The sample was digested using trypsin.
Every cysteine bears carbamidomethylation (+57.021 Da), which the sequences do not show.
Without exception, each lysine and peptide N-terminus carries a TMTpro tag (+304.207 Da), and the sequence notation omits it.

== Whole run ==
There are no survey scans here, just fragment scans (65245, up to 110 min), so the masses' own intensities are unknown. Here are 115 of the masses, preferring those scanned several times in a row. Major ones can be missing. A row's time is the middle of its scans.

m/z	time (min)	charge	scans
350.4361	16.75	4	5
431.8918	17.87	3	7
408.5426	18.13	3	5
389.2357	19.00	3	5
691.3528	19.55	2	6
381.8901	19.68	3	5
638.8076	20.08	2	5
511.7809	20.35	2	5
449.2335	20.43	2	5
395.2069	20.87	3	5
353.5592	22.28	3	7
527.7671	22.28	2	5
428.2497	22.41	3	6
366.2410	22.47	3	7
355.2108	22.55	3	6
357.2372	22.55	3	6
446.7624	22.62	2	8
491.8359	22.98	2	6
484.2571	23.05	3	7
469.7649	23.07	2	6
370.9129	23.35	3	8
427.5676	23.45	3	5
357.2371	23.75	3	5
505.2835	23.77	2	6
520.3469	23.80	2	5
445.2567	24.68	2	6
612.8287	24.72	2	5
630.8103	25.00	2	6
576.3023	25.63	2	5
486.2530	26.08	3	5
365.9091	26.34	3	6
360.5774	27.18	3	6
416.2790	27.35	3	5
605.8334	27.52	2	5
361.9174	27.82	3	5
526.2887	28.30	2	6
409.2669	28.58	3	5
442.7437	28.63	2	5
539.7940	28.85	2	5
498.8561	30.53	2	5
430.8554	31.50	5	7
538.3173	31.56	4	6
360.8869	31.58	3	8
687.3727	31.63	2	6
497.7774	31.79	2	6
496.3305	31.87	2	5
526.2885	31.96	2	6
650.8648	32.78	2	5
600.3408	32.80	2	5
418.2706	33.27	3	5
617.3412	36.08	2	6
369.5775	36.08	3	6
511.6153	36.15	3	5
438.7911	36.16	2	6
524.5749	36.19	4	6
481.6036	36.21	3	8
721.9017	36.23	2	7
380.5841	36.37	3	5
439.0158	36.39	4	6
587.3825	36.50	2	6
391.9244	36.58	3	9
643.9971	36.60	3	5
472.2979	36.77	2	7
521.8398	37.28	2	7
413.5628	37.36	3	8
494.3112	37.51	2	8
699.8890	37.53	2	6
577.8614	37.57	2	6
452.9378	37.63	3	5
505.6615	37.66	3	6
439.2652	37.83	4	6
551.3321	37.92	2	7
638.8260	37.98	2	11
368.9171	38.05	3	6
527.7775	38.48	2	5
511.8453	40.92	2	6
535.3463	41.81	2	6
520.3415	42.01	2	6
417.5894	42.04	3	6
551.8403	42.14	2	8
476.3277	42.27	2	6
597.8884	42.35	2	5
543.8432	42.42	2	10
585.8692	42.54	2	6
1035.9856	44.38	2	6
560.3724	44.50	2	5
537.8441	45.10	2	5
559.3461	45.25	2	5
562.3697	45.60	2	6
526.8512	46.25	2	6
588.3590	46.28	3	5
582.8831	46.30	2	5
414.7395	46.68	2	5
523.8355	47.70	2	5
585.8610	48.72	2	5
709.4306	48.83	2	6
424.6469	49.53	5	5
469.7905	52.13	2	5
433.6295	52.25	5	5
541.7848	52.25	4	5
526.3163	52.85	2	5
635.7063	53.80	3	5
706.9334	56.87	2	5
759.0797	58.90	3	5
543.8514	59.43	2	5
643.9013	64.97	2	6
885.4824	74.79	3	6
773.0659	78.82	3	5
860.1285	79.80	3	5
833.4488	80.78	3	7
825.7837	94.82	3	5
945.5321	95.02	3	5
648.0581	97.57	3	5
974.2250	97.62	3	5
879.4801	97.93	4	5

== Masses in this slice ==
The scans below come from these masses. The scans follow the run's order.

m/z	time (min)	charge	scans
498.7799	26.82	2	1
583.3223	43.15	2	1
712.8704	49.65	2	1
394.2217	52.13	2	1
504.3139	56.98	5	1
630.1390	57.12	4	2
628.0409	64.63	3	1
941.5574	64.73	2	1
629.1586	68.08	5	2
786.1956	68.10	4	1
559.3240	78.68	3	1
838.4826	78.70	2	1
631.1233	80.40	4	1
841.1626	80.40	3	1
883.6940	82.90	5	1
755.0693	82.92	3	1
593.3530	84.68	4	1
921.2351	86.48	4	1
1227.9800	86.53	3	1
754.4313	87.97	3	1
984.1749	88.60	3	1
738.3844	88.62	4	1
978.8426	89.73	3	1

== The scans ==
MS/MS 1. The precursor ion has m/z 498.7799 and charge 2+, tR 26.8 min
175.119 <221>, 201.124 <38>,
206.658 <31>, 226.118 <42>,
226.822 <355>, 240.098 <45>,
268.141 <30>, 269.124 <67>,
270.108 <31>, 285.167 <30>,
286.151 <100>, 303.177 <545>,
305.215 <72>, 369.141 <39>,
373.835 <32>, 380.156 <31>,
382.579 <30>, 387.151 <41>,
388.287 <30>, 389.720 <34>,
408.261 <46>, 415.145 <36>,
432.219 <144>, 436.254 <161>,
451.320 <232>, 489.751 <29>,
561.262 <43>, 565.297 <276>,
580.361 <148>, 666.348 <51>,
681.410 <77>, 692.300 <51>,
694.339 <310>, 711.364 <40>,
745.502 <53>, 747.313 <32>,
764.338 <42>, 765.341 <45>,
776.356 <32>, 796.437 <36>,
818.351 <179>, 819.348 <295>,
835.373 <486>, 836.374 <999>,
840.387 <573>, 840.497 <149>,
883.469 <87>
Likeliest peptide: none found

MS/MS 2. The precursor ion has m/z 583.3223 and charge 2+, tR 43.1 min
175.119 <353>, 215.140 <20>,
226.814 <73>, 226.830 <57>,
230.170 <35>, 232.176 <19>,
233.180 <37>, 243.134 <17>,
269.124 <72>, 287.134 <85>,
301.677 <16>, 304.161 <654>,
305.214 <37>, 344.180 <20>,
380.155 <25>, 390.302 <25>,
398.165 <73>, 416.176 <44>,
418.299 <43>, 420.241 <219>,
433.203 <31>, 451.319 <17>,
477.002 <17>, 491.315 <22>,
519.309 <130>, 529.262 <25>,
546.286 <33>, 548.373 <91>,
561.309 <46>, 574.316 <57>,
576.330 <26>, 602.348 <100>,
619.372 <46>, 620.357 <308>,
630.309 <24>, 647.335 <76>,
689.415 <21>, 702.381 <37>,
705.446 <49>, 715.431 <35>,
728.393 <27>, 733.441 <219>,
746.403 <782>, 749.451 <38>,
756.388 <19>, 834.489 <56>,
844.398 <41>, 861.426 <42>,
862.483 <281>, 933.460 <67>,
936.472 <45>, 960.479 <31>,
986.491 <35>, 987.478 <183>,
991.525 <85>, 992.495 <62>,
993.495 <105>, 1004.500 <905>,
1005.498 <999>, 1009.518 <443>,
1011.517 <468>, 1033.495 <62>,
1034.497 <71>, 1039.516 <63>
Likeliest peptide: DVTLEER (99%)
Assigned peaks: y1 = 175.119, internal TL = 215.140, internal LE = 243.134, y2-NH3 = 287.134, y2 = 304.161, whole tag = 305.214, internal TLE = 344.180, y3-NH3 = 416.176, b1 = 420.241, y3 = 433.203, a2 = 491.315, b2 = 519.309, y4-NH3 = 529.262, y4 = 546.286, parent-H2O++ = 574.316, b3-H2O = 602.348, b3 = 620.357, y5-NH3 = 630.309, y5 = 647.335, a4 = 705.446, b4-H2O = 715.431, y6-H2O = 728.393, b4 = 733.441, y6 = 746.403, a5 = 834.489, b5 = 862.483, b6 = 991.525

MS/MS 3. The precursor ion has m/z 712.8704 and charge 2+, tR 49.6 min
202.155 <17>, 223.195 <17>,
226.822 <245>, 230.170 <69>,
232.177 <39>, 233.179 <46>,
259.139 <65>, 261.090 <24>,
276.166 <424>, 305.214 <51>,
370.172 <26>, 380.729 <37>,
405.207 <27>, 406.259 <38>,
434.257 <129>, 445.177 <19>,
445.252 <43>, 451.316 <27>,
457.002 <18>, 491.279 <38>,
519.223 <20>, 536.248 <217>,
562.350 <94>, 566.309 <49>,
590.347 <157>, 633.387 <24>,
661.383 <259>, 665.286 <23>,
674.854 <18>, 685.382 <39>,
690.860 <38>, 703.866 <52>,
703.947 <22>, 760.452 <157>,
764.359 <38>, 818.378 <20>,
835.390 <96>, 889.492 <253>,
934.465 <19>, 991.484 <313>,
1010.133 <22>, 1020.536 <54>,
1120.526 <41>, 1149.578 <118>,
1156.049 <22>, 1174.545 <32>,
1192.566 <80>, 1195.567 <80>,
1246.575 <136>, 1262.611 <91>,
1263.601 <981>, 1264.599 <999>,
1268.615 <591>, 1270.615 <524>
Likeliest peptide: EGVAVEMETR (99%)
Assigned peaks: y2-NH3 = 259.139, y2 = 276.166, whole tag = 305.214, y3 = 405.207, a1 = 406.259, b1 = 434.257, b2 = 491.279, y4-NH3 = 519.223, y4 = 536.248, a3 = 562.350, b3 = 590.347, a4 = 633.387, b4 = 661.383, y5 = 665.286, parent-H2O++ = 703.866, b5 = 760.452, y6 = 764.359, y7-NH3 = 818.378, y7 = 835.390, b6 = 889.492, y8 = 934.465, y9 = 991.484, b7 = 1020.536, b8 = 1149.578

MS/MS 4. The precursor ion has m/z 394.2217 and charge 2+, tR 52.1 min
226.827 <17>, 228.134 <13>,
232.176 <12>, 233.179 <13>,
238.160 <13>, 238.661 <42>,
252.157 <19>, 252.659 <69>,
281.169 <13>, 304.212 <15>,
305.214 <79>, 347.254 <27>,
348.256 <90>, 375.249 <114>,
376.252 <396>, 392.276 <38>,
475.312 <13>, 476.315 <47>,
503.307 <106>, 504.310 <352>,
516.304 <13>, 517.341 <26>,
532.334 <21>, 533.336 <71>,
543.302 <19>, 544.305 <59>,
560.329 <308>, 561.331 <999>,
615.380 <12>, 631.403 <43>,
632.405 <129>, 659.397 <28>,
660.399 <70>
Likeliest peptide: none found

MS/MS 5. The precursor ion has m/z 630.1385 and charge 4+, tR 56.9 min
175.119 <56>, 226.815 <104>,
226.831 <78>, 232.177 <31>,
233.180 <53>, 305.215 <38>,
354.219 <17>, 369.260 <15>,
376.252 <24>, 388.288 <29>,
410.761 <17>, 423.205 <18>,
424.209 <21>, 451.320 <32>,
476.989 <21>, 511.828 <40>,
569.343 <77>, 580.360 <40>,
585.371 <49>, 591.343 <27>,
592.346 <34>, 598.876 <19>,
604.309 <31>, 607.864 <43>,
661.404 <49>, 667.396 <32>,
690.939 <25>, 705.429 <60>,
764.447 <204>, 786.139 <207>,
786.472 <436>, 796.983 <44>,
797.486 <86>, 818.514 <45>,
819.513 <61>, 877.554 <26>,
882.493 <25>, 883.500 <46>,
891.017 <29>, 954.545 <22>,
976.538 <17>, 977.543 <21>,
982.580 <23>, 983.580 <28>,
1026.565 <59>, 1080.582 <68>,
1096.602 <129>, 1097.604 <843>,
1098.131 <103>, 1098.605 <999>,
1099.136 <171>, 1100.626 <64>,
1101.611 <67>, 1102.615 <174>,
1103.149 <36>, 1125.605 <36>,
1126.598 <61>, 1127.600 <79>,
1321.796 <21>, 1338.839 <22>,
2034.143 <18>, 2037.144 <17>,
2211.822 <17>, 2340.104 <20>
Likeliest peptide: KGLDDLAKPSEK (90%)
Assigned peaks: whole tag = 305.215, b1++ = 369.260, y1 = 451.320, b4++ = 511.828, b5++ = 569.343, y2 = 580.360, b8+++ = 585.371, y5++ = 598.876, b7++ = 661.404, y3 = 667.396, y7++ = 690.939, y4 = 764.447, b8++ = 877.554, y11++ = 891.017, b7 = 1321.796

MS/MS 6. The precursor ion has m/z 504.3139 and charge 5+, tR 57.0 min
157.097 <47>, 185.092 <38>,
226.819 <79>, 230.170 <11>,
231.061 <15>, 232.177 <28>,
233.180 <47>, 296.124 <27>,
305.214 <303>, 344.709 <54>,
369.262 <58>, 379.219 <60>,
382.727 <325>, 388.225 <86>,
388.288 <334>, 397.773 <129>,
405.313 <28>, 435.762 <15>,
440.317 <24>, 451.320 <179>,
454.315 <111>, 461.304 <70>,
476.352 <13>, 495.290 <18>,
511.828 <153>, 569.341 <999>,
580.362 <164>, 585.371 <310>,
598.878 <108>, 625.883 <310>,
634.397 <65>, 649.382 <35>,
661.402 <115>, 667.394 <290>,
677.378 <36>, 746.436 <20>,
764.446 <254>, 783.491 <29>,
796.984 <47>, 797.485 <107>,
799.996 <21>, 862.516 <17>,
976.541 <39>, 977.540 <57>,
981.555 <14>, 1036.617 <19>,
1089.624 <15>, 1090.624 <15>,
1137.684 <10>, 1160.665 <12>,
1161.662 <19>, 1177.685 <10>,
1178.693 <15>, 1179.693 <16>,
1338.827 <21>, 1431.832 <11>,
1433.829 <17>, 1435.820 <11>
Same neutral mass as scan 5, in a different charge state and at about the same time. Recurring here: scan 5's b5++, b7++, b8+++, y1, y2, y3, y4 and y5++.
Likeliest peptide: KGLDDLAKPSEK (99%)
Assigned peaks: internal PS-CO = 157.097, internal PS = 185.092, internal DD = 231.061, whole tag = 305.214, b1++ = 369.262, y4++ = 382.727, b2++ = 397.773, y1 = 451.320, b3++ = 454.315, b4++ = 511.828, b5++ = 569.341, y2 = 580.362, b8+++ = 585.371, y5++ = 598.878, b6++ = 625.883, y6++ = 634.397, y3-H2O = 649.382, b7++ = 661.402, y3 = 667.394, y4-H2O = 746.436, y4 = 764.446, y10++ = 862.516, b5 = 1137.684

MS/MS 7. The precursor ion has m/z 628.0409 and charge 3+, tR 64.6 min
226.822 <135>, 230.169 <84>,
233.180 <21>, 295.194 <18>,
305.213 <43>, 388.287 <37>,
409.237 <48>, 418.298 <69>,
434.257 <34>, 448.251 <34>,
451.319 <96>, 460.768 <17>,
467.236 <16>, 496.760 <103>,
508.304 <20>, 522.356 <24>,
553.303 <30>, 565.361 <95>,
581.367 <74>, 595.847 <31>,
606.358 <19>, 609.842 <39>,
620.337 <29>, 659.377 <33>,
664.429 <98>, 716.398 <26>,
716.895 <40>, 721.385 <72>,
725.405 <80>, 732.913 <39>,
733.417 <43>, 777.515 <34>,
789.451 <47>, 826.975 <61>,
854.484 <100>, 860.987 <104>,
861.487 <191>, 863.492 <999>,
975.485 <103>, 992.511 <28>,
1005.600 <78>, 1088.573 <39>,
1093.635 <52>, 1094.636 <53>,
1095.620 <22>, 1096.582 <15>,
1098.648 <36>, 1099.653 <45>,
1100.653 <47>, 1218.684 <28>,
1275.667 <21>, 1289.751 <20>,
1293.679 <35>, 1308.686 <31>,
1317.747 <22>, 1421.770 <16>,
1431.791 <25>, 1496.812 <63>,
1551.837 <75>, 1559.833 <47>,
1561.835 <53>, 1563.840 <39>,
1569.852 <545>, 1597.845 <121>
Likeliest peptide: LGMDRDIIVNK (99%)
Assigned peaks: whole tag = 305.213, b1 = 418.298, y1 = 451.319, b6++ = 496.760, b7++ = 553.303, y2 = 565.361, y7++ = 581.367, b3 = 606.358, b8++ = 609.842, b9++ = 659.377, y3 = 664.429, b10++ = 716.398, b10++ 13C = 716.895, b4 = 721.385, y10++ = 732.913, y10++ 13C = 733.417, y4 = 777.515, b6-NH3 = 975.485, b6 = 992.511, b7-NH3 = 1088.573, b8 = 1218.684, a9 = 1289.751, b9 = 1317.747, b10 = 1431.791

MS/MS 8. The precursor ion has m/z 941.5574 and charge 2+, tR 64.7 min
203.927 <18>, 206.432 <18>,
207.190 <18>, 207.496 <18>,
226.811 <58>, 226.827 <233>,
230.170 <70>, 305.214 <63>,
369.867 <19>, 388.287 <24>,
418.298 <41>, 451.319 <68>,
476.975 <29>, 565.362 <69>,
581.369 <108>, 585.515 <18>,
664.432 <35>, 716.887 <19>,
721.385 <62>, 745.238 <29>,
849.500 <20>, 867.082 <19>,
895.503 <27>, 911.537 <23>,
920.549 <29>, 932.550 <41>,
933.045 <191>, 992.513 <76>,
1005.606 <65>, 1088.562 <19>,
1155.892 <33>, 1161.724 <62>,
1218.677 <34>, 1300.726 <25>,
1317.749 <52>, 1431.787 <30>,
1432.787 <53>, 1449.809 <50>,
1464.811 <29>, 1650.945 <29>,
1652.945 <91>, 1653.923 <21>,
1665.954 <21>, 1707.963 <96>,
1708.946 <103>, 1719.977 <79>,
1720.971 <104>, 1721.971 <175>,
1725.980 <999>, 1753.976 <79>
The same neutral mass as scan 7, in a different charge state and at about the same time. The peaks in common include scan 7's b6, b8, b9, b10, y1, y2, y3 and y7++.
Likeliest peptide: LGMDRDIIVNK (99%)
Assigned peaks: whole tag = 305.214, b1 = 418.298, y1 = 451.319, y2 = 565.362, y7++ = 581.369, y3 = 664.432, b4 = 721.385, parent-H2O++ = 932.550, parent-NH3++ = 933.045, b6 = 992.513, b7-NH3 = 1088.562, y7 = 1161.724, b8 = 1218.677, b9-NH3 = 1300.726, b9 = 1317.749, b10 = 1431.787, y10 = 1464.811

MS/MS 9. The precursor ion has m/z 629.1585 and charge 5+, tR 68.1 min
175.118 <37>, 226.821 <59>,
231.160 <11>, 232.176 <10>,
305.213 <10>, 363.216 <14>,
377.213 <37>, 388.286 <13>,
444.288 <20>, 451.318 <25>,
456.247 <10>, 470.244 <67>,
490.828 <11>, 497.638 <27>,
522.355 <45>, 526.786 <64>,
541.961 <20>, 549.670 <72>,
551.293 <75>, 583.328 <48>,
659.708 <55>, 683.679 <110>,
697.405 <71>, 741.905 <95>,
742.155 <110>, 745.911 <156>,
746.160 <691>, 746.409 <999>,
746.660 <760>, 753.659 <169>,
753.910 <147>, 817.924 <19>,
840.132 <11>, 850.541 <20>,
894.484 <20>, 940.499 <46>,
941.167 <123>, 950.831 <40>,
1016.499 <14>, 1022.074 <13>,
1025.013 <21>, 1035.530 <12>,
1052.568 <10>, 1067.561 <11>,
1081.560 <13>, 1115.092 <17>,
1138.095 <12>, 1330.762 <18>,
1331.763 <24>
Likeliest peptide: RYEGEIIQSDRPGENILLFKR (99%)
Assigned peaks: y1 = 175.118, b1++ = 231.160, whole tag = 305.213, b3++ = 377.213, b5++ = 470.244, y5++ = 490.828, y10+++ = 497.638, b6++ = 526.786, y11+++ = 549.670, b11+++ = 551.293, b7++ = 583.328, y14+++ = 659.708, b15+++ = 683.679, y15+++ = 697.405, b11-NH3++ = 817.924, y19+++ = 840.132, y4-NH3 = 850.541, y20+++ = 894.484, b15-NH3++ = 1016.499, b15++ = 1025.013, b6-NH3 = 1035.530, b6 = 1052.568, b16++ = 1081.560, b17++ = 1138.095

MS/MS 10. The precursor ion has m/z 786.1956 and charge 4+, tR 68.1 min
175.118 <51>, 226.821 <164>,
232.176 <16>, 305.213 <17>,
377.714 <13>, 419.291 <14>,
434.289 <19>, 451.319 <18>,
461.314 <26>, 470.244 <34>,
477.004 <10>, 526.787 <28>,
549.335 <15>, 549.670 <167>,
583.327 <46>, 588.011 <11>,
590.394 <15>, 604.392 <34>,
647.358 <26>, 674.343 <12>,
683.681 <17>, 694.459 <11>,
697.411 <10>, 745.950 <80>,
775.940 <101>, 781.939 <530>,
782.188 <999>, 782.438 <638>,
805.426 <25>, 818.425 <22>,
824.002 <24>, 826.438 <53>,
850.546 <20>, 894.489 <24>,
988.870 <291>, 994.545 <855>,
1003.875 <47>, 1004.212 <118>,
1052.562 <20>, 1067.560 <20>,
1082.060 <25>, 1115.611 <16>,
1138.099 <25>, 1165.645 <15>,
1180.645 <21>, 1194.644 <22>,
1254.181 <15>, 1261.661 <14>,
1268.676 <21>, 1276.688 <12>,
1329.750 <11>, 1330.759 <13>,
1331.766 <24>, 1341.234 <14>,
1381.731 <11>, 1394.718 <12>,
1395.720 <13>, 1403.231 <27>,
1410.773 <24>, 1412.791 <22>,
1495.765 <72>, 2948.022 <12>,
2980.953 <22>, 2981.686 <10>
The same neutral mass as scan 9, in a different charge state and at about the same time. The peaks in common include scan 9's b6++, b7++, b15+++, b17++, y1, y11+++, y15+++ and y20+++.
Likeliest peptide: RYEGEIIQSDRPGENILLFKR (99%)
Assigned peaks: y1 = 175.118, whole tag = 305.213, y4++ = 434.289, b1 = 461.314, b5++ = 470.244, b6++ = 526.787, y11+++ = 549.670, b7++ = 583.327, y12+++ = 588.011, y2-NH3 = 590.394, y7++ = 604.392, b8++ = 647.358, b15+++ = 683.681, y15+++ = 697.411, y10++ = 745.950, parent-NH3++++ = 781.939, parent-NH3++++ 13C = 782.188, parent-NH3++++ 13C2 = 782.438, y11++ = 824.002, b11++ = 826.438, y4-NH3 = 850.546, y20+++ = 894.489, b6 = 1052.562, b17++ = 1138.099, b7 = 1165.645, b18++ = 1194.644, b8-NH3 = 1276.688, y20++ = 1341.234, b10 = 1495.765

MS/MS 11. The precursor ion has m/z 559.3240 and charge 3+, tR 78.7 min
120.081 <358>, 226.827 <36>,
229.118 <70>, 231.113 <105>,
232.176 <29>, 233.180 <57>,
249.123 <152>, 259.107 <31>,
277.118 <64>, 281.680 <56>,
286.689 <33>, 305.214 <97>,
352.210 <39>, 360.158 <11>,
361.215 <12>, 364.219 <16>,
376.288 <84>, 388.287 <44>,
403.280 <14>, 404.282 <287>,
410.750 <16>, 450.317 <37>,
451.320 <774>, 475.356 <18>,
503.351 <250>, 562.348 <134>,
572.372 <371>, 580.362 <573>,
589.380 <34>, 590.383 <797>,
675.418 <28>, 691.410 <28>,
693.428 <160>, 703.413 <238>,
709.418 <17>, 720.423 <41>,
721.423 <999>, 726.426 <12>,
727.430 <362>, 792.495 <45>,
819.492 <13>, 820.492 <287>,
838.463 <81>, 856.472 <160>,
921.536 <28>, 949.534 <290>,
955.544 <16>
Likeliest peptide: VVSMVEFEK (99%)
Assigned peaks: imm(F) = 120.081, internal VE = 229.118, internal EF-CO = 249.123, internal EF-H2O = 259.107, internal EF = 277.118, y2-H2O++ = 281.680, whole tag = 305.214, internal MVE = 360.158, y3++ = 364.219, a1 = 376.288, b1 = 404.282, y1 = 451.320, a2 = 475.356, b2 = 503.351, y2-H2O = 562.348, b3-H2O = 572.372, y2 = 580.362, b3 = 590.383, a4 = 693.428, b4-H2O = 703.413, y3-H2O = 709.418, b4 = 721.423, y3 = 727.430, a5 = 792.495, b5 = 820.492, y4-H2O = 838.463, y4 = 856.472, a6 = 921.536, b6 = 949.534, y5 = 955.544

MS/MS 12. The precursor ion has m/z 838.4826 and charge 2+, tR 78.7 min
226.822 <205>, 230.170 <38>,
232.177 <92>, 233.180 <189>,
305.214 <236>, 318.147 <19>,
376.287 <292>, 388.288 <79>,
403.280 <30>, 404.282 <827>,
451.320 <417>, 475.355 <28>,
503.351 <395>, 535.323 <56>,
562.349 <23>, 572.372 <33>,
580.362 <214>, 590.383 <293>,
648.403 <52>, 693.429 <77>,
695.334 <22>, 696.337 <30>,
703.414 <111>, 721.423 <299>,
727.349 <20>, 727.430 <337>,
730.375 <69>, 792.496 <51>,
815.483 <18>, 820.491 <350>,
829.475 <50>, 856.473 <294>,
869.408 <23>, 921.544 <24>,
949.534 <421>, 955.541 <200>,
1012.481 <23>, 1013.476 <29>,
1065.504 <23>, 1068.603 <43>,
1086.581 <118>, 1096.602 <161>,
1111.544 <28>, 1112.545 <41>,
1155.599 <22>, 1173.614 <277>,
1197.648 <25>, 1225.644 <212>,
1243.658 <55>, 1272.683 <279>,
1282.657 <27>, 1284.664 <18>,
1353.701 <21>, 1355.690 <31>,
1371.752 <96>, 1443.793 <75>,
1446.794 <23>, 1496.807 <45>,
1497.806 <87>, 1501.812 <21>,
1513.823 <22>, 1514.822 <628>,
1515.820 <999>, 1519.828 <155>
Same neutral mass as scan 11, at another charge and at about the same time. Recurring here: scan 11's b4, b5, b6, y1, y2, y3, y4 and y5.
Likeliest peptide: VVSMVEFEK (99%)
Assigned peaks: whole tag = 305.214, internal VSM = 318.147, a1 = 376.287, b1 = 404.282, y1 = 451.320, a2 = 475.355, b2 = 503.351, y2-H2O = 562.349, b3-H2O = 572.372, y2 = 580.362, b3 = 590.383, a4 = 693.429, b4-H2O = 703.414, b4 = 721.423, y3 = 727.430, a5 = 792.496, b5 = 820.491, parent-H2O++ = 829.475, y4 = 856.473, a6 = 921.544, b6 = 949.534, y5 = 955.541, a7 = 1068.603, y6 = 1086.581, b7 = 1096.602, y7-H2O = 1155.599, y7 = 1173.614, a8 = 1197.648, b8 = 1225.644, y8 = 1272.683

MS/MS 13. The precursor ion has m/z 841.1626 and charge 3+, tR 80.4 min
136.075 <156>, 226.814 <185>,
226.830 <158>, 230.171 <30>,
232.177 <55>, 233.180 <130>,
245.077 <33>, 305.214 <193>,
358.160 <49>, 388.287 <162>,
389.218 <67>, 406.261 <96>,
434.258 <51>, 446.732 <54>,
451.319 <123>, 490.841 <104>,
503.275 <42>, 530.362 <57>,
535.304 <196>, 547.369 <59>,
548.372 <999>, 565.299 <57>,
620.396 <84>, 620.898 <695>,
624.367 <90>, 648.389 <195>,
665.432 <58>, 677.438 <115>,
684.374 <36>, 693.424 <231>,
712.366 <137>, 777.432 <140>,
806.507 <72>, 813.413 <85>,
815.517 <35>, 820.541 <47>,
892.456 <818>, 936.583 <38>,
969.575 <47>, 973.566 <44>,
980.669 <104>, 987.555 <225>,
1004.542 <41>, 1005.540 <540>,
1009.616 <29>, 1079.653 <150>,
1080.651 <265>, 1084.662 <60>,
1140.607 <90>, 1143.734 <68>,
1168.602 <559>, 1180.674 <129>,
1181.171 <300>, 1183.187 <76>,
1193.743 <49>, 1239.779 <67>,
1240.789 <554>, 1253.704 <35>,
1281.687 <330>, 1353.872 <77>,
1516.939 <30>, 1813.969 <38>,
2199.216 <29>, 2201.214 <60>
Likeliest peptide: TELEDLYLPYKPK (99%)
Assigned peaks: imm(Y) = 136.075, internal ED = 245.077, whole tag = 305.214, internal LED = 358.160, b1 = 406.261, y1 = 451.319, y3++ = 490.841, y2-H2O = 530.362, b2 = 535.304, y2 = 548.372, a3 = 620.396, y5++ = 620.898, b3 = 648.389, y6++ = 677.438, internal PYK = 693.424, b4 = 777.432, internal LPYK = 806.507, y8++ = 815.517, b5 = 892.456, y3 = 980.669, b11++ = 987.555, b6 = 1005.540, a7 = 1140.607, y4 = 1143.734, b7 = 1168.602, y5 = 1240.789, b8 = 1281.687, y6 = 1353.872, y7 = 1516.939

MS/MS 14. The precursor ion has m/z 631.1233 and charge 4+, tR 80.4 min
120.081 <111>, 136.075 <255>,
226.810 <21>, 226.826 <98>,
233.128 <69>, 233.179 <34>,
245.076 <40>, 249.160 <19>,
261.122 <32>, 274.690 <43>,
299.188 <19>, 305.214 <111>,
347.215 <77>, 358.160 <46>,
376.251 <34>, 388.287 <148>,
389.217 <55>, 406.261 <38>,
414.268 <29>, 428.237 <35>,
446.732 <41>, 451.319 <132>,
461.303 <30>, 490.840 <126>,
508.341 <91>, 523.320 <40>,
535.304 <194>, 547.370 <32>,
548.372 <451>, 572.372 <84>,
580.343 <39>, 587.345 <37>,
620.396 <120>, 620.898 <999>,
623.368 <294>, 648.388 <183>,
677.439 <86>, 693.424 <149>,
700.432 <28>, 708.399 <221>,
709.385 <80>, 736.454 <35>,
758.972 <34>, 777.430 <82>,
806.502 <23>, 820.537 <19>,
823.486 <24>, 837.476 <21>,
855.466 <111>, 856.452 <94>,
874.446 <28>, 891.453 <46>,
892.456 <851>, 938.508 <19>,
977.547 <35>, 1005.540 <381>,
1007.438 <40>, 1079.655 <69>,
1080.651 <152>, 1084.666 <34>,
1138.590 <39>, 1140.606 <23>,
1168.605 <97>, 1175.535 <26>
Same neutral mass as scan 13, in a different charge state and at about the same time. Recurring here: scan 13's b5, b6, b7, y1, y2, y3++, y5++ and y6++.
Likeliest peptide: TELEDLYLPYKPK (99%)
Assigned peaks: imm(Y) = 136.075, internal PY-CO = 233.128, internal ED = 245.076, internal PY = 261.122, y2++ = 274.690, whole tag = 305.214, internal LED = 358.160, b1 = 406.261, y5+++ = 414.268, y1 = 451.319, y3++ = 490.840, b2 = 535.304, y2 = 548.372, y4++ = 572.372, a3 = 620.396, y5++ = 620.898, b3 = 648.388, y6++ = 677.439, internal PYK = 693.424, y7++ = 758.972, b4 = 777.430, b5-H2O = 874.446, b5 = 892.456, a6 = 977.547, b6 = 1005.540, a7 = 1140.606, b7 = 1168.605

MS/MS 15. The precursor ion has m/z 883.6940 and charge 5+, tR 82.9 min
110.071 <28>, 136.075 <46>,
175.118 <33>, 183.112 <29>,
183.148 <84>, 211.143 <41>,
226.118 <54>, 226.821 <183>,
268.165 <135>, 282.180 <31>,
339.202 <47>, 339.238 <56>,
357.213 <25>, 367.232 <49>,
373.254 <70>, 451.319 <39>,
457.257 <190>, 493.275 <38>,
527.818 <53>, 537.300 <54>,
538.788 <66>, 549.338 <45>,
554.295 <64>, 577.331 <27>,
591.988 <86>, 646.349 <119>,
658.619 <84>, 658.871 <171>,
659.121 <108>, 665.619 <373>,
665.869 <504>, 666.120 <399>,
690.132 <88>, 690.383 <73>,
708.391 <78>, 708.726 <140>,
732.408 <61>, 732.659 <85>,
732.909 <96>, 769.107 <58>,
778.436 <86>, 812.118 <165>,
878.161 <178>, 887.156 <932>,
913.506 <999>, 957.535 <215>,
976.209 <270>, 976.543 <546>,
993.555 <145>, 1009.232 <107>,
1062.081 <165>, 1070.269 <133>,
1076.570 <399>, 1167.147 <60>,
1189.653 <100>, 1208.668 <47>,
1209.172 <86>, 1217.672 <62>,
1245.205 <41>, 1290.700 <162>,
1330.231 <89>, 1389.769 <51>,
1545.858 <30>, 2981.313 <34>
Likeliest peptide: RLNTPPAPHGEGELIVHPITPQPIGVVTIYPGISADVVR (90%)
Assigned peaks: imm(H) = 110.071, imm(Y) = 136.075, y1 = 175.118, internal PI-CO = 183.148, internal PI = 211.143, internal PQ = 226.118, internal PIG = 268.165, internal QPI = 339.202, internal GVVT = 357.213, internal PIGV = 367.232, y3 = 373.254, y9++ = 457.257, internal PQPIG = 493.275, b7++ = 527.818, internal PITPQ = 537.300, y10++ = 538.788, b13+++ = 554.295, b14+++ = 591.988, y6 = 646.349, b17+++ = 708.391, b17+++ 13C = 708.726, b19+++ = 778.436, b20+++ = 812.118, b22+++ = 887.156, y9 = 913.506, b25+++ = 976.209, b25+++ 13C = 976.543, b16++ = 993.555, b26+++ = 1009.232, b17++ = 1062.081, y10 = 1076.570, b19++ = 1167.147, y11 = 1189.653, b20-H2O++ = 1208.668, b20-NH3++ = 1209.172, b20++ = 1217.672, y12 = 1290.700, b22++ = 1330.231, y13 = 1389.769, y15 = 1545.858

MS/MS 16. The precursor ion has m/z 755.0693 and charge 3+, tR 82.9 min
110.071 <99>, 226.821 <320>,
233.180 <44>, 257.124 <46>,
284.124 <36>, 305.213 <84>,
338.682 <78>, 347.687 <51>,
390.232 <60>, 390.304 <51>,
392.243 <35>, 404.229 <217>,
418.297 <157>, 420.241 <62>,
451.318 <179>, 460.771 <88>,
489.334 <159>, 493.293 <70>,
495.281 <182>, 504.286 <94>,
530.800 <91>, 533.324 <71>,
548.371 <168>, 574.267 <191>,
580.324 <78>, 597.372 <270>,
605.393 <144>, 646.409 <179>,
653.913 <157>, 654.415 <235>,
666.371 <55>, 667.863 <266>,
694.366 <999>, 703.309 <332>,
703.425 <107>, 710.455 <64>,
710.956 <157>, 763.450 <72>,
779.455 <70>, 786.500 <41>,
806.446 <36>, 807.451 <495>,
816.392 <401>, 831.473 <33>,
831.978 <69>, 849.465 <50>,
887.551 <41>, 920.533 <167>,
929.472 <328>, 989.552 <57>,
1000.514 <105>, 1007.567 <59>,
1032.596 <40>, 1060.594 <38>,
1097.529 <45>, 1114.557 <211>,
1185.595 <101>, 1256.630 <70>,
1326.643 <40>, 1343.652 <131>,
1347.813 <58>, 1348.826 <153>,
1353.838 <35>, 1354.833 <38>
Likeliest peptide: STSNILSAANALIENNNGR (99%)
Assigned peaks: internal AAN = 257.124, whole tag = 305.213, b1 = 392.243, b2 = 493.293, y5 = 574.267, b3 = 580.324, a4 = 666.371, b4 = 694.366, y6 = 703.309, a5 = 779.455, b5 = 807.451, y7 = 816.392, b6 = 920.533, y8 = 929.472, b7-H2O = 989.552, y9 = 1000.514, b7 = 1007.567, b8-H2O = 1060.594, y10-NH3 = 1097.529, y10 = 1114.557, y11 = 1185.595, y12 = 1256.630, y13-NH3 = 1326.643, y13 = 1343.652

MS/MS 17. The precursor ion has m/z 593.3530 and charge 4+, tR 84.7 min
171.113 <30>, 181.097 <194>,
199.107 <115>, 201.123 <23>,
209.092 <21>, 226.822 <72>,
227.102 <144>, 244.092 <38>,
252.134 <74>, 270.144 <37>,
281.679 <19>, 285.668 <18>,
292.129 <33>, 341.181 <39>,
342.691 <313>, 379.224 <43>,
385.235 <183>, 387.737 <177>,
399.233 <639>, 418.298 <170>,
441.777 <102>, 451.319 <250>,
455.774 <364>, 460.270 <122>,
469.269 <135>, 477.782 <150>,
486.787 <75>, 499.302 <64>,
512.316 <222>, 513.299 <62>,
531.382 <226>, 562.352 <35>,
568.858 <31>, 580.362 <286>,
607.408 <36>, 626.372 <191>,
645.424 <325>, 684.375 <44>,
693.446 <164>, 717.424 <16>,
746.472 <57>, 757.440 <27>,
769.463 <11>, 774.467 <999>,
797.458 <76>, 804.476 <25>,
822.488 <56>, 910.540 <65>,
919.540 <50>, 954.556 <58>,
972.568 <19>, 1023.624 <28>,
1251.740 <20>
Likeliest peptide: HGANLILLDISPEIEK (99%)
Assigned peaks: internal PE-CO = 199.107, internal IS = 201.123, internal PE-H2O = 209.092, internal PE = 227.102, y2-H2O++ = 281.679, b3++ = 285.668, b4++ = 342.691, b5++ = 399.233, y1 = 451.319, b6++ = 455.774, y5++ = 460.270, b7++ = 512.316, y2-H2O = 562.352, b8++ = 568.858, y2 = 580.362, b9++ = 626.372, b4 = 684.375, y3 = 693.446, b11-H2O++ = 717.424, a5 = 769.463, b5 = 797.458, y4-H2O = 804.476, y4 = 822.488, b6 = 910.540, y5 = 919.540, b7 = 1023.624, b9 = 1251.740

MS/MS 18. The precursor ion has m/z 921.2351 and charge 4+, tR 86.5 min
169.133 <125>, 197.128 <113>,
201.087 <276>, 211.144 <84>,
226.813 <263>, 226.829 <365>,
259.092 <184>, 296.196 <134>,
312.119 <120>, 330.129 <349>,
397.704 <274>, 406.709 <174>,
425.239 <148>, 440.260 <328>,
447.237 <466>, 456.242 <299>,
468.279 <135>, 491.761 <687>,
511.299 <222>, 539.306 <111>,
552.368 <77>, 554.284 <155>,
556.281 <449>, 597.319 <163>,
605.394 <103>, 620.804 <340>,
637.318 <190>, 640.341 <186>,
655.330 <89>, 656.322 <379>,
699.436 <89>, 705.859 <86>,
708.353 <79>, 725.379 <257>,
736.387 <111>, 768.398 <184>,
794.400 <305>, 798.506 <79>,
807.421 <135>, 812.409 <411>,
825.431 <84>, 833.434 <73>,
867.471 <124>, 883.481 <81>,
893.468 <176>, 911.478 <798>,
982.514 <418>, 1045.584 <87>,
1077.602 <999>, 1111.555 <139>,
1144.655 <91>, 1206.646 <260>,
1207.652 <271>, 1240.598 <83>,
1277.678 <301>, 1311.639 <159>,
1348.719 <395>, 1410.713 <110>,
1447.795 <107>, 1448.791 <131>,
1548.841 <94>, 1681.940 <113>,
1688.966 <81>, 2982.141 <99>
Likeliest peptide: YEQSVAEEAVVAPVVEETVAAEPIVQEAPAPR (99%)
Assigned peaks: internal PV-CO = 169.133, internal PV = 197.128, internal AE = 201.087, internal PI = 211.144, internal EE = 259.092, internal PVV = 296.196, internal AEE-H2O = 312.119, internal AEE = 330.129, internal PVVE = 425.239, y4 = 440.260, b1 = 468.279, y5 = 511.299, y10++ = 539.306, internal PVVEE = 554.284, b2 = 597.319, y6 = 640.341, internal PVVEET = 655.330, b3-NH3 = 708.353, b3 = 725.379, y7 = 768.398, b4-H2O = 794.400, b4 = 812.409, y8 = 867.471, a5 = 883.481, b5-H2O = 893.468, b5 = 911.478, b6 = 982.514, y10 = 1077.602, b7 = 1111.555, y11 = 1206.646, y11 13C = 1207.652, b8 = 1240.598, y12 = 1277.678, b9 = 1311.639, y13 = 1348.719, b10 = 1410.713, y14 = 1447.795, y14 13C = 1448.791, y15 = 1548.841

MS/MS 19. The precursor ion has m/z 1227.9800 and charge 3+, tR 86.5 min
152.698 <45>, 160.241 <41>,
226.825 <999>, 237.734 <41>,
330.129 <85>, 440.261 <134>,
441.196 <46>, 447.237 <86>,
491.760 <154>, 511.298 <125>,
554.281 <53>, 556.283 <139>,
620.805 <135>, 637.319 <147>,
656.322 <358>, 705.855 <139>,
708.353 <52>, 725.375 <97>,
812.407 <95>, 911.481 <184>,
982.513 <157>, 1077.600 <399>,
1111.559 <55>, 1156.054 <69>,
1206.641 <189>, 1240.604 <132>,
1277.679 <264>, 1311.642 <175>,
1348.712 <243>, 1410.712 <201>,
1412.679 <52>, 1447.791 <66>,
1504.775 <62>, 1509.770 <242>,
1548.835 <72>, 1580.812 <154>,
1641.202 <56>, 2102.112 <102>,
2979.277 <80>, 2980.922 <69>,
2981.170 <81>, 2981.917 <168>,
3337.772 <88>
The same neutral mass as scan 18, in a different charge state and at about the same time. Recurring here: that scan's y4, y5, y10, y11, y12, y13, y14 and y15.
Likeliest peptide: YEQSVAEEAVVAPVVEETVAAEPIVQEAPAPR (99%)
Assigned peaks: internal AEE = 330.129, y4 = 440.261, y5 = 511.298, internal PVVEE = 554.281, b3-NH3 = 708.353, b3 = 725.375, b4 = 812.407, b5 = 911.481, b6 = 982.513, y10 = 1077.600, b7 = 1111.559, y11 = 1206.641, b8 = 1240.604, y12 = 1277.679, b9 = 1311.642, y13 = 1348.712, b10 = 1410.712, y14 = 1447.791, b11 = 1509.770, y15 = 1548.835, b12 = 1580.812, y20 = 2102.112

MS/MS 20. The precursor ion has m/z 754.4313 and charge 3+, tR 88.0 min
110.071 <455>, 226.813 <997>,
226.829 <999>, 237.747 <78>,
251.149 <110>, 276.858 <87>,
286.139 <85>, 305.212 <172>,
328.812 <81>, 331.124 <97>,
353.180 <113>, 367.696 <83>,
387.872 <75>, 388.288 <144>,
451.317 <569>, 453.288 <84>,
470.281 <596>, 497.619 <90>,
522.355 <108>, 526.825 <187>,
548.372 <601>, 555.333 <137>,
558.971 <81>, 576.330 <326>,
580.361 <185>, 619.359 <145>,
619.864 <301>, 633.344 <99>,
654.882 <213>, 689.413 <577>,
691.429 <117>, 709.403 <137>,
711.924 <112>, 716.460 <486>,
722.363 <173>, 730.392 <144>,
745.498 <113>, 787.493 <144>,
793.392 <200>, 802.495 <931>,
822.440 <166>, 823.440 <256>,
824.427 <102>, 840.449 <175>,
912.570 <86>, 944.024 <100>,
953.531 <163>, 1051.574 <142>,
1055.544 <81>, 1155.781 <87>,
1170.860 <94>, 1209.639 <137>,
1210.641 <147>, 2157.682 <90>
Likeliest peptide: AAEIIHIGQAIMEQ(deam)K (99%)
Assigned peaks: imm(H) = 110.071, internal IH = 251.149, whole tag = 305.212, y1 = 451.317, b6++ = 470.281, b7++ = 526.825, b8++ = 555.333, b3 = 576.330, y2 = 580.361, b9++ = 619.359, b10++ = 654.882, b4 = 689.413, y3 = 709.403, y10++ = 730.392, b5 = 802.495, y4-H2O = 822.440, y4 = 840.449, y5 = 953.531, y8 = 1209.639, y8 13C = 1210.641

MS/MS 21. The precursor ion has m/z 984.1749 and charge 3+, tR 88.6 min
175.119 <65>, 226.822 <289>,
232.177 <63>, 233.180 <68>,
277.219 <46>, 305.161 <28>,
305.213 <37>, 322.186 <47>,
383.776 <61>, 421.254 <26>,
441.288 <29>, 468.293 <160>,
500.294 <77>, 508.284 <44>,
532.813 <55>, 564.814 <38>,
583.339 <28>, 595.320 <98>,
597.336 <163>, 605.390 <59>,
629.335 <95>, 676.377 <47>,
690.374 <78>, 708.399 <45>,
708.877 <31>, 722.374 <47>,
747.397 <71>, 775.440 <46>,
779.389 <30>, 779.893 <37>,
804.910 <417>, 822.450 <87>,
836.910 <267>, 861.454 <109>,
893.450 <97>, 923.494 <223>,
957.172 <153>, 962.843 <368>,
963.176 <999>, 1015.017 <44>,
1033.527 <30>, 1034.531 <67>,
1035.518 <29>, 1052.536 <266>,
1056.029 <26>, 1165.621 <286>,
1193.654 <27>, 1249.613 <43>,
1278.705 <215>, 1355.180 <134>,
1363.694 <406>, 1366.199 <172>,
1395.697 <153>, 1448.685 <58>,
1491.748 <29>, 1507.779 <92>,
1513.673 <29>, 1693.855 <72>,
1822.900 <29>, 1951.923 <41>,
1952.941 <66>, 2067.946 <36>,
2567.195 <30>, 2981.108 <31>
Likeliest peptide: M(ox)KDEEWNDIIETNLSSVFR (99%)
Assigned peaks: y1 = 175.119, y2-NH3 = 305.161, whole tag = 305.213, y2 = 322.186, y3 = 421.254, b3++ = 500.294, y4 = 508.284, b4++ = 564.814, y5 = 595.320, b5++ = 629.335, y6 = 708.399, b6++ = 722.374, b7++ = 779.389, b7++ 13C = 779.893, y7 = 822.450, b8++ = 836.910, b9++ = 893.450, y8 = 923.494, parent-CH4SO+++ = 962.843, parent-CH4SO+++ 13C = 963.176, y9-H2O = 1034.531, y9-NH3 = 1035.518, y9 = 1052.536, b12-H2O++ = 1056.029, y10 = 1165.621, y11 = 1278.705, y13 = 1507.779, y14 = 1693.855, y15 = 1822.900, y16 = 1951.923, y16 13C = 1952.941

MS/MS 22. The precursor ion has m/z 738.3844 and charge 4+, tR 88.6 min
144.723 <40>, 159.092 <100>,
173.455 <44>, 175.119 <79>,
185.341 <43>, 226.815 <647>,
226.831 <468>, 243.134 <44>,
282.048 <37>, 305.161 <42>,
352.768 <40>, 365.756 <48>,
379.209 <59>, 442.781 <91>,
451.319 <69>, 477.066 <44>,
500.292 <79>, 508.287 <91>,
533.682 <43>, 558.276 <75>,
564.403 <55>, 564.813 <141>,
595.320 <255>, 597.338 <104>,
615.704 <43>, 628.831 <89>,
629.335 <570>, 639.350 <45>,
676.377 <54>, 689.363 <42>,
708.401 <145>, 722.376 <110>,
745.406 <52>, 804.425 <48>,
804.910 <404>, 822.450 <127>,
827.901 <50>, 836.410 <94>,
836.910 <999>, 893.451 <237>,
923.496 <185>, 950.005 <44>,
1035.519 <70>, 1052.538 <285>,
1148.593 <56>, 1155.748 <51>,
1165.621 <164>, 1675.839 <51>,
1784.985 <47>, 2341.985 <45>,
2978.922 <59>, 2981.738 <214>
Same neutral mass as scan 21, at another charge and at about the same time. Recurring here: scan 21's y1, y4, y5, y6, y7, y8, y9 and y10.
Likeliest peptide: M(ox)KDEEWNDIIETNLSSVFR (99%)
Assigned peaks: imm(W) = 159.092, y1 = 175.119, internal IE = 243.134, y2-NH3 = 305.161, b2++ = 442.781, b3++ = 500.292, y4 = 508.287, b4++ = 564.813, y5 = 595.320, b5++ = 629.335, y6 = 708.401, b6++ = 722.376, y7 = 822.450, b8-H2O++ = 827.901, b8++ = 836.910, b9++ = 893.451, y8 = 923.496, y9-NH3 = 1035.519, y9 = 1052.538, y10-NH3 = 1148.593, y10 = 1165.621, y14-H2O = 1675.839

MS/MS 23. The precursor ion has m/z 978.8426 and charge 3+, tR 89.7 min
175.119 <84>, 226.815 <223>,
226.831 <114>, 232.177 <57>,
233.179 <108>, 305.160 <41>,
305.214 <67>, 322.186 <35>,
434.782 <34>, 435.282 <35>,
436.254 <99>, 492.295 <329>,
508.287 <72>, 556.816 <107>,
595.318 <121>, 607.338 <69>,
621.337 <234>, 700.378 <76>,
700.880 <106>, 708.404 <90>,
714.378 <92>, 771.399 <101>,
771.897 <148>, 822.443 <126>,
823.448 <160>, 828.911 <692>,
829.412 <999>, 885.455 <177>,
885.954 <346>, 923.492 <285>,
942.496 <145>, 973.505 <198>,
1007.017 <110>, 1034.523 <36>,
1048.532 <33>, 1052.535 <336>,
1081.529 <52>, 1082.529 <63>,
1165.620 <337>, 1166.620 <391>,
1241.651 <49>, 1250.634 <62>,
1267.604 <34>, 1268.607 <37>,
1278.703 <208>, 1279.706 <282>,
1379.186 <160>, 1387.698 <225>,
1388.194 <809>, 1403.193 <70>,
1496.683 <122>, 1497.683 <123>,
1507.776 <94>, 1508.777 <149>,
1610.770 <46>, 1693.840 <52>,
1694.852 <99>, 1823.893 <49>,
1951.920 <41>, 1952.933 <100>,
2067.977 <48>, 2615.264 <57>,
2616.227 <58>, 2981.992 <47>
Against scan 21, the neutral mass is about 16.00 Da lighter. Shared peaks include scan 21's y7, y8, y9, y10, y11, y13, y14 and y16. Moved by the same mass, divided by the ion's charge: scan 21's b3++ to 492.295, b4++ to 556.816, b5++ to 621.337, b6++ to 714.378, b7++ to 771.399.
Likeliest peptide: MKDEEWNDIIETNLSSVFR (99%)
Assigned peaks: y1 = 175.119, y2-NH3 = 305.160, whole tag = 305.214, y2 = 322.186, b2++ = 434.782, b2++ 13C = 435.282, b1 = 436.254, b3++ = 492.295, y4 = 508.287, b4++ = 556.816, y5 = 595.318, b5++ = 621.337, y6 = 708.404, b6++ = 714.378, b7++ = 771.399, b7++ 13C = 771.897, y7 = 822.443, b8++ = 828.911, b8++ 13C = 829.412, b9++ = 885.455, b9++ 13C = 885.954, y8 = 923.492, y9-H2O = 1034.523, b12-NH3++ = 1048.532, y9 = 1052.535, y10 = 1165.620, y10 13C = 1166.620, y11 = 1278.703, y11 13C = 1279.706, y13 = 1507.776, y13 13C = 1508.777, y14 = 1693.840, y14 13C = 1694.852, y16 = 1951.920

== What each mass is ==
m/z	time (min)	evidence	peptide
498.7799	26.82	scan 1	unlabelled
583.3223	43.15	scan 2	DVTLEER
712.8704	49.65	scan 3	EGVAVEMETR
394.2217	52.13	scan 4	unlabelled
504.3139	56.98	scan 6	KGLDDLAKPSEK
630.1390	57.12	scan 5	KGLDDLAKPSEK
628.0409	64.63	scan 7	LGMDRDIIVNK
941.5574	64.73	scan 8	LGMDRDIIVNK
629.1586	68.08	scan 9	RYEGEIIQSDRPGENILLFKR
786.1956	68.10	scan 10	RYEGEIIQSDRPGENILLFKR
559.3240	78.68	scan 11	VVSMVEFEK
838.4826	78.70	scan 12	VVSMVEFEK
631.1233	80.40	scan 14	TELEDLYLPYKPK
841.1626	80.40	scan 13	TELEDLYLPYKPK
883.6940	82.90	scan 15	RLNTPPAPHGEGELIVHPITPQPIGVVTIYPGISADVVR
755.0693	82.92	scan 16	STSNILSAANALIENNNGR
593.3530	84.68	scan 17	HGANLILLDISPEIEK
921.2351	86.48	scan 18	YEQSVAEEAVVAPVVEETVAAEPIVQEAPAPR
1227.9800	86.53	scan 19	YEQSVAEEAVVAPVVEETVAAEPIVQEAPAPR
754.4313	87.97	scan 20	AAEIIHIGQAIMEQ(deam)K
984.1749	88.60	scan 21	M(ox)KDEEWNDIIETNLSSVFR
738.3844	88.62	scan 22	M(ox)KDEEWNDIIETNLSSVFR
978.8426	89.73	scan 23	MKDEEWNDIIETNLSSVFR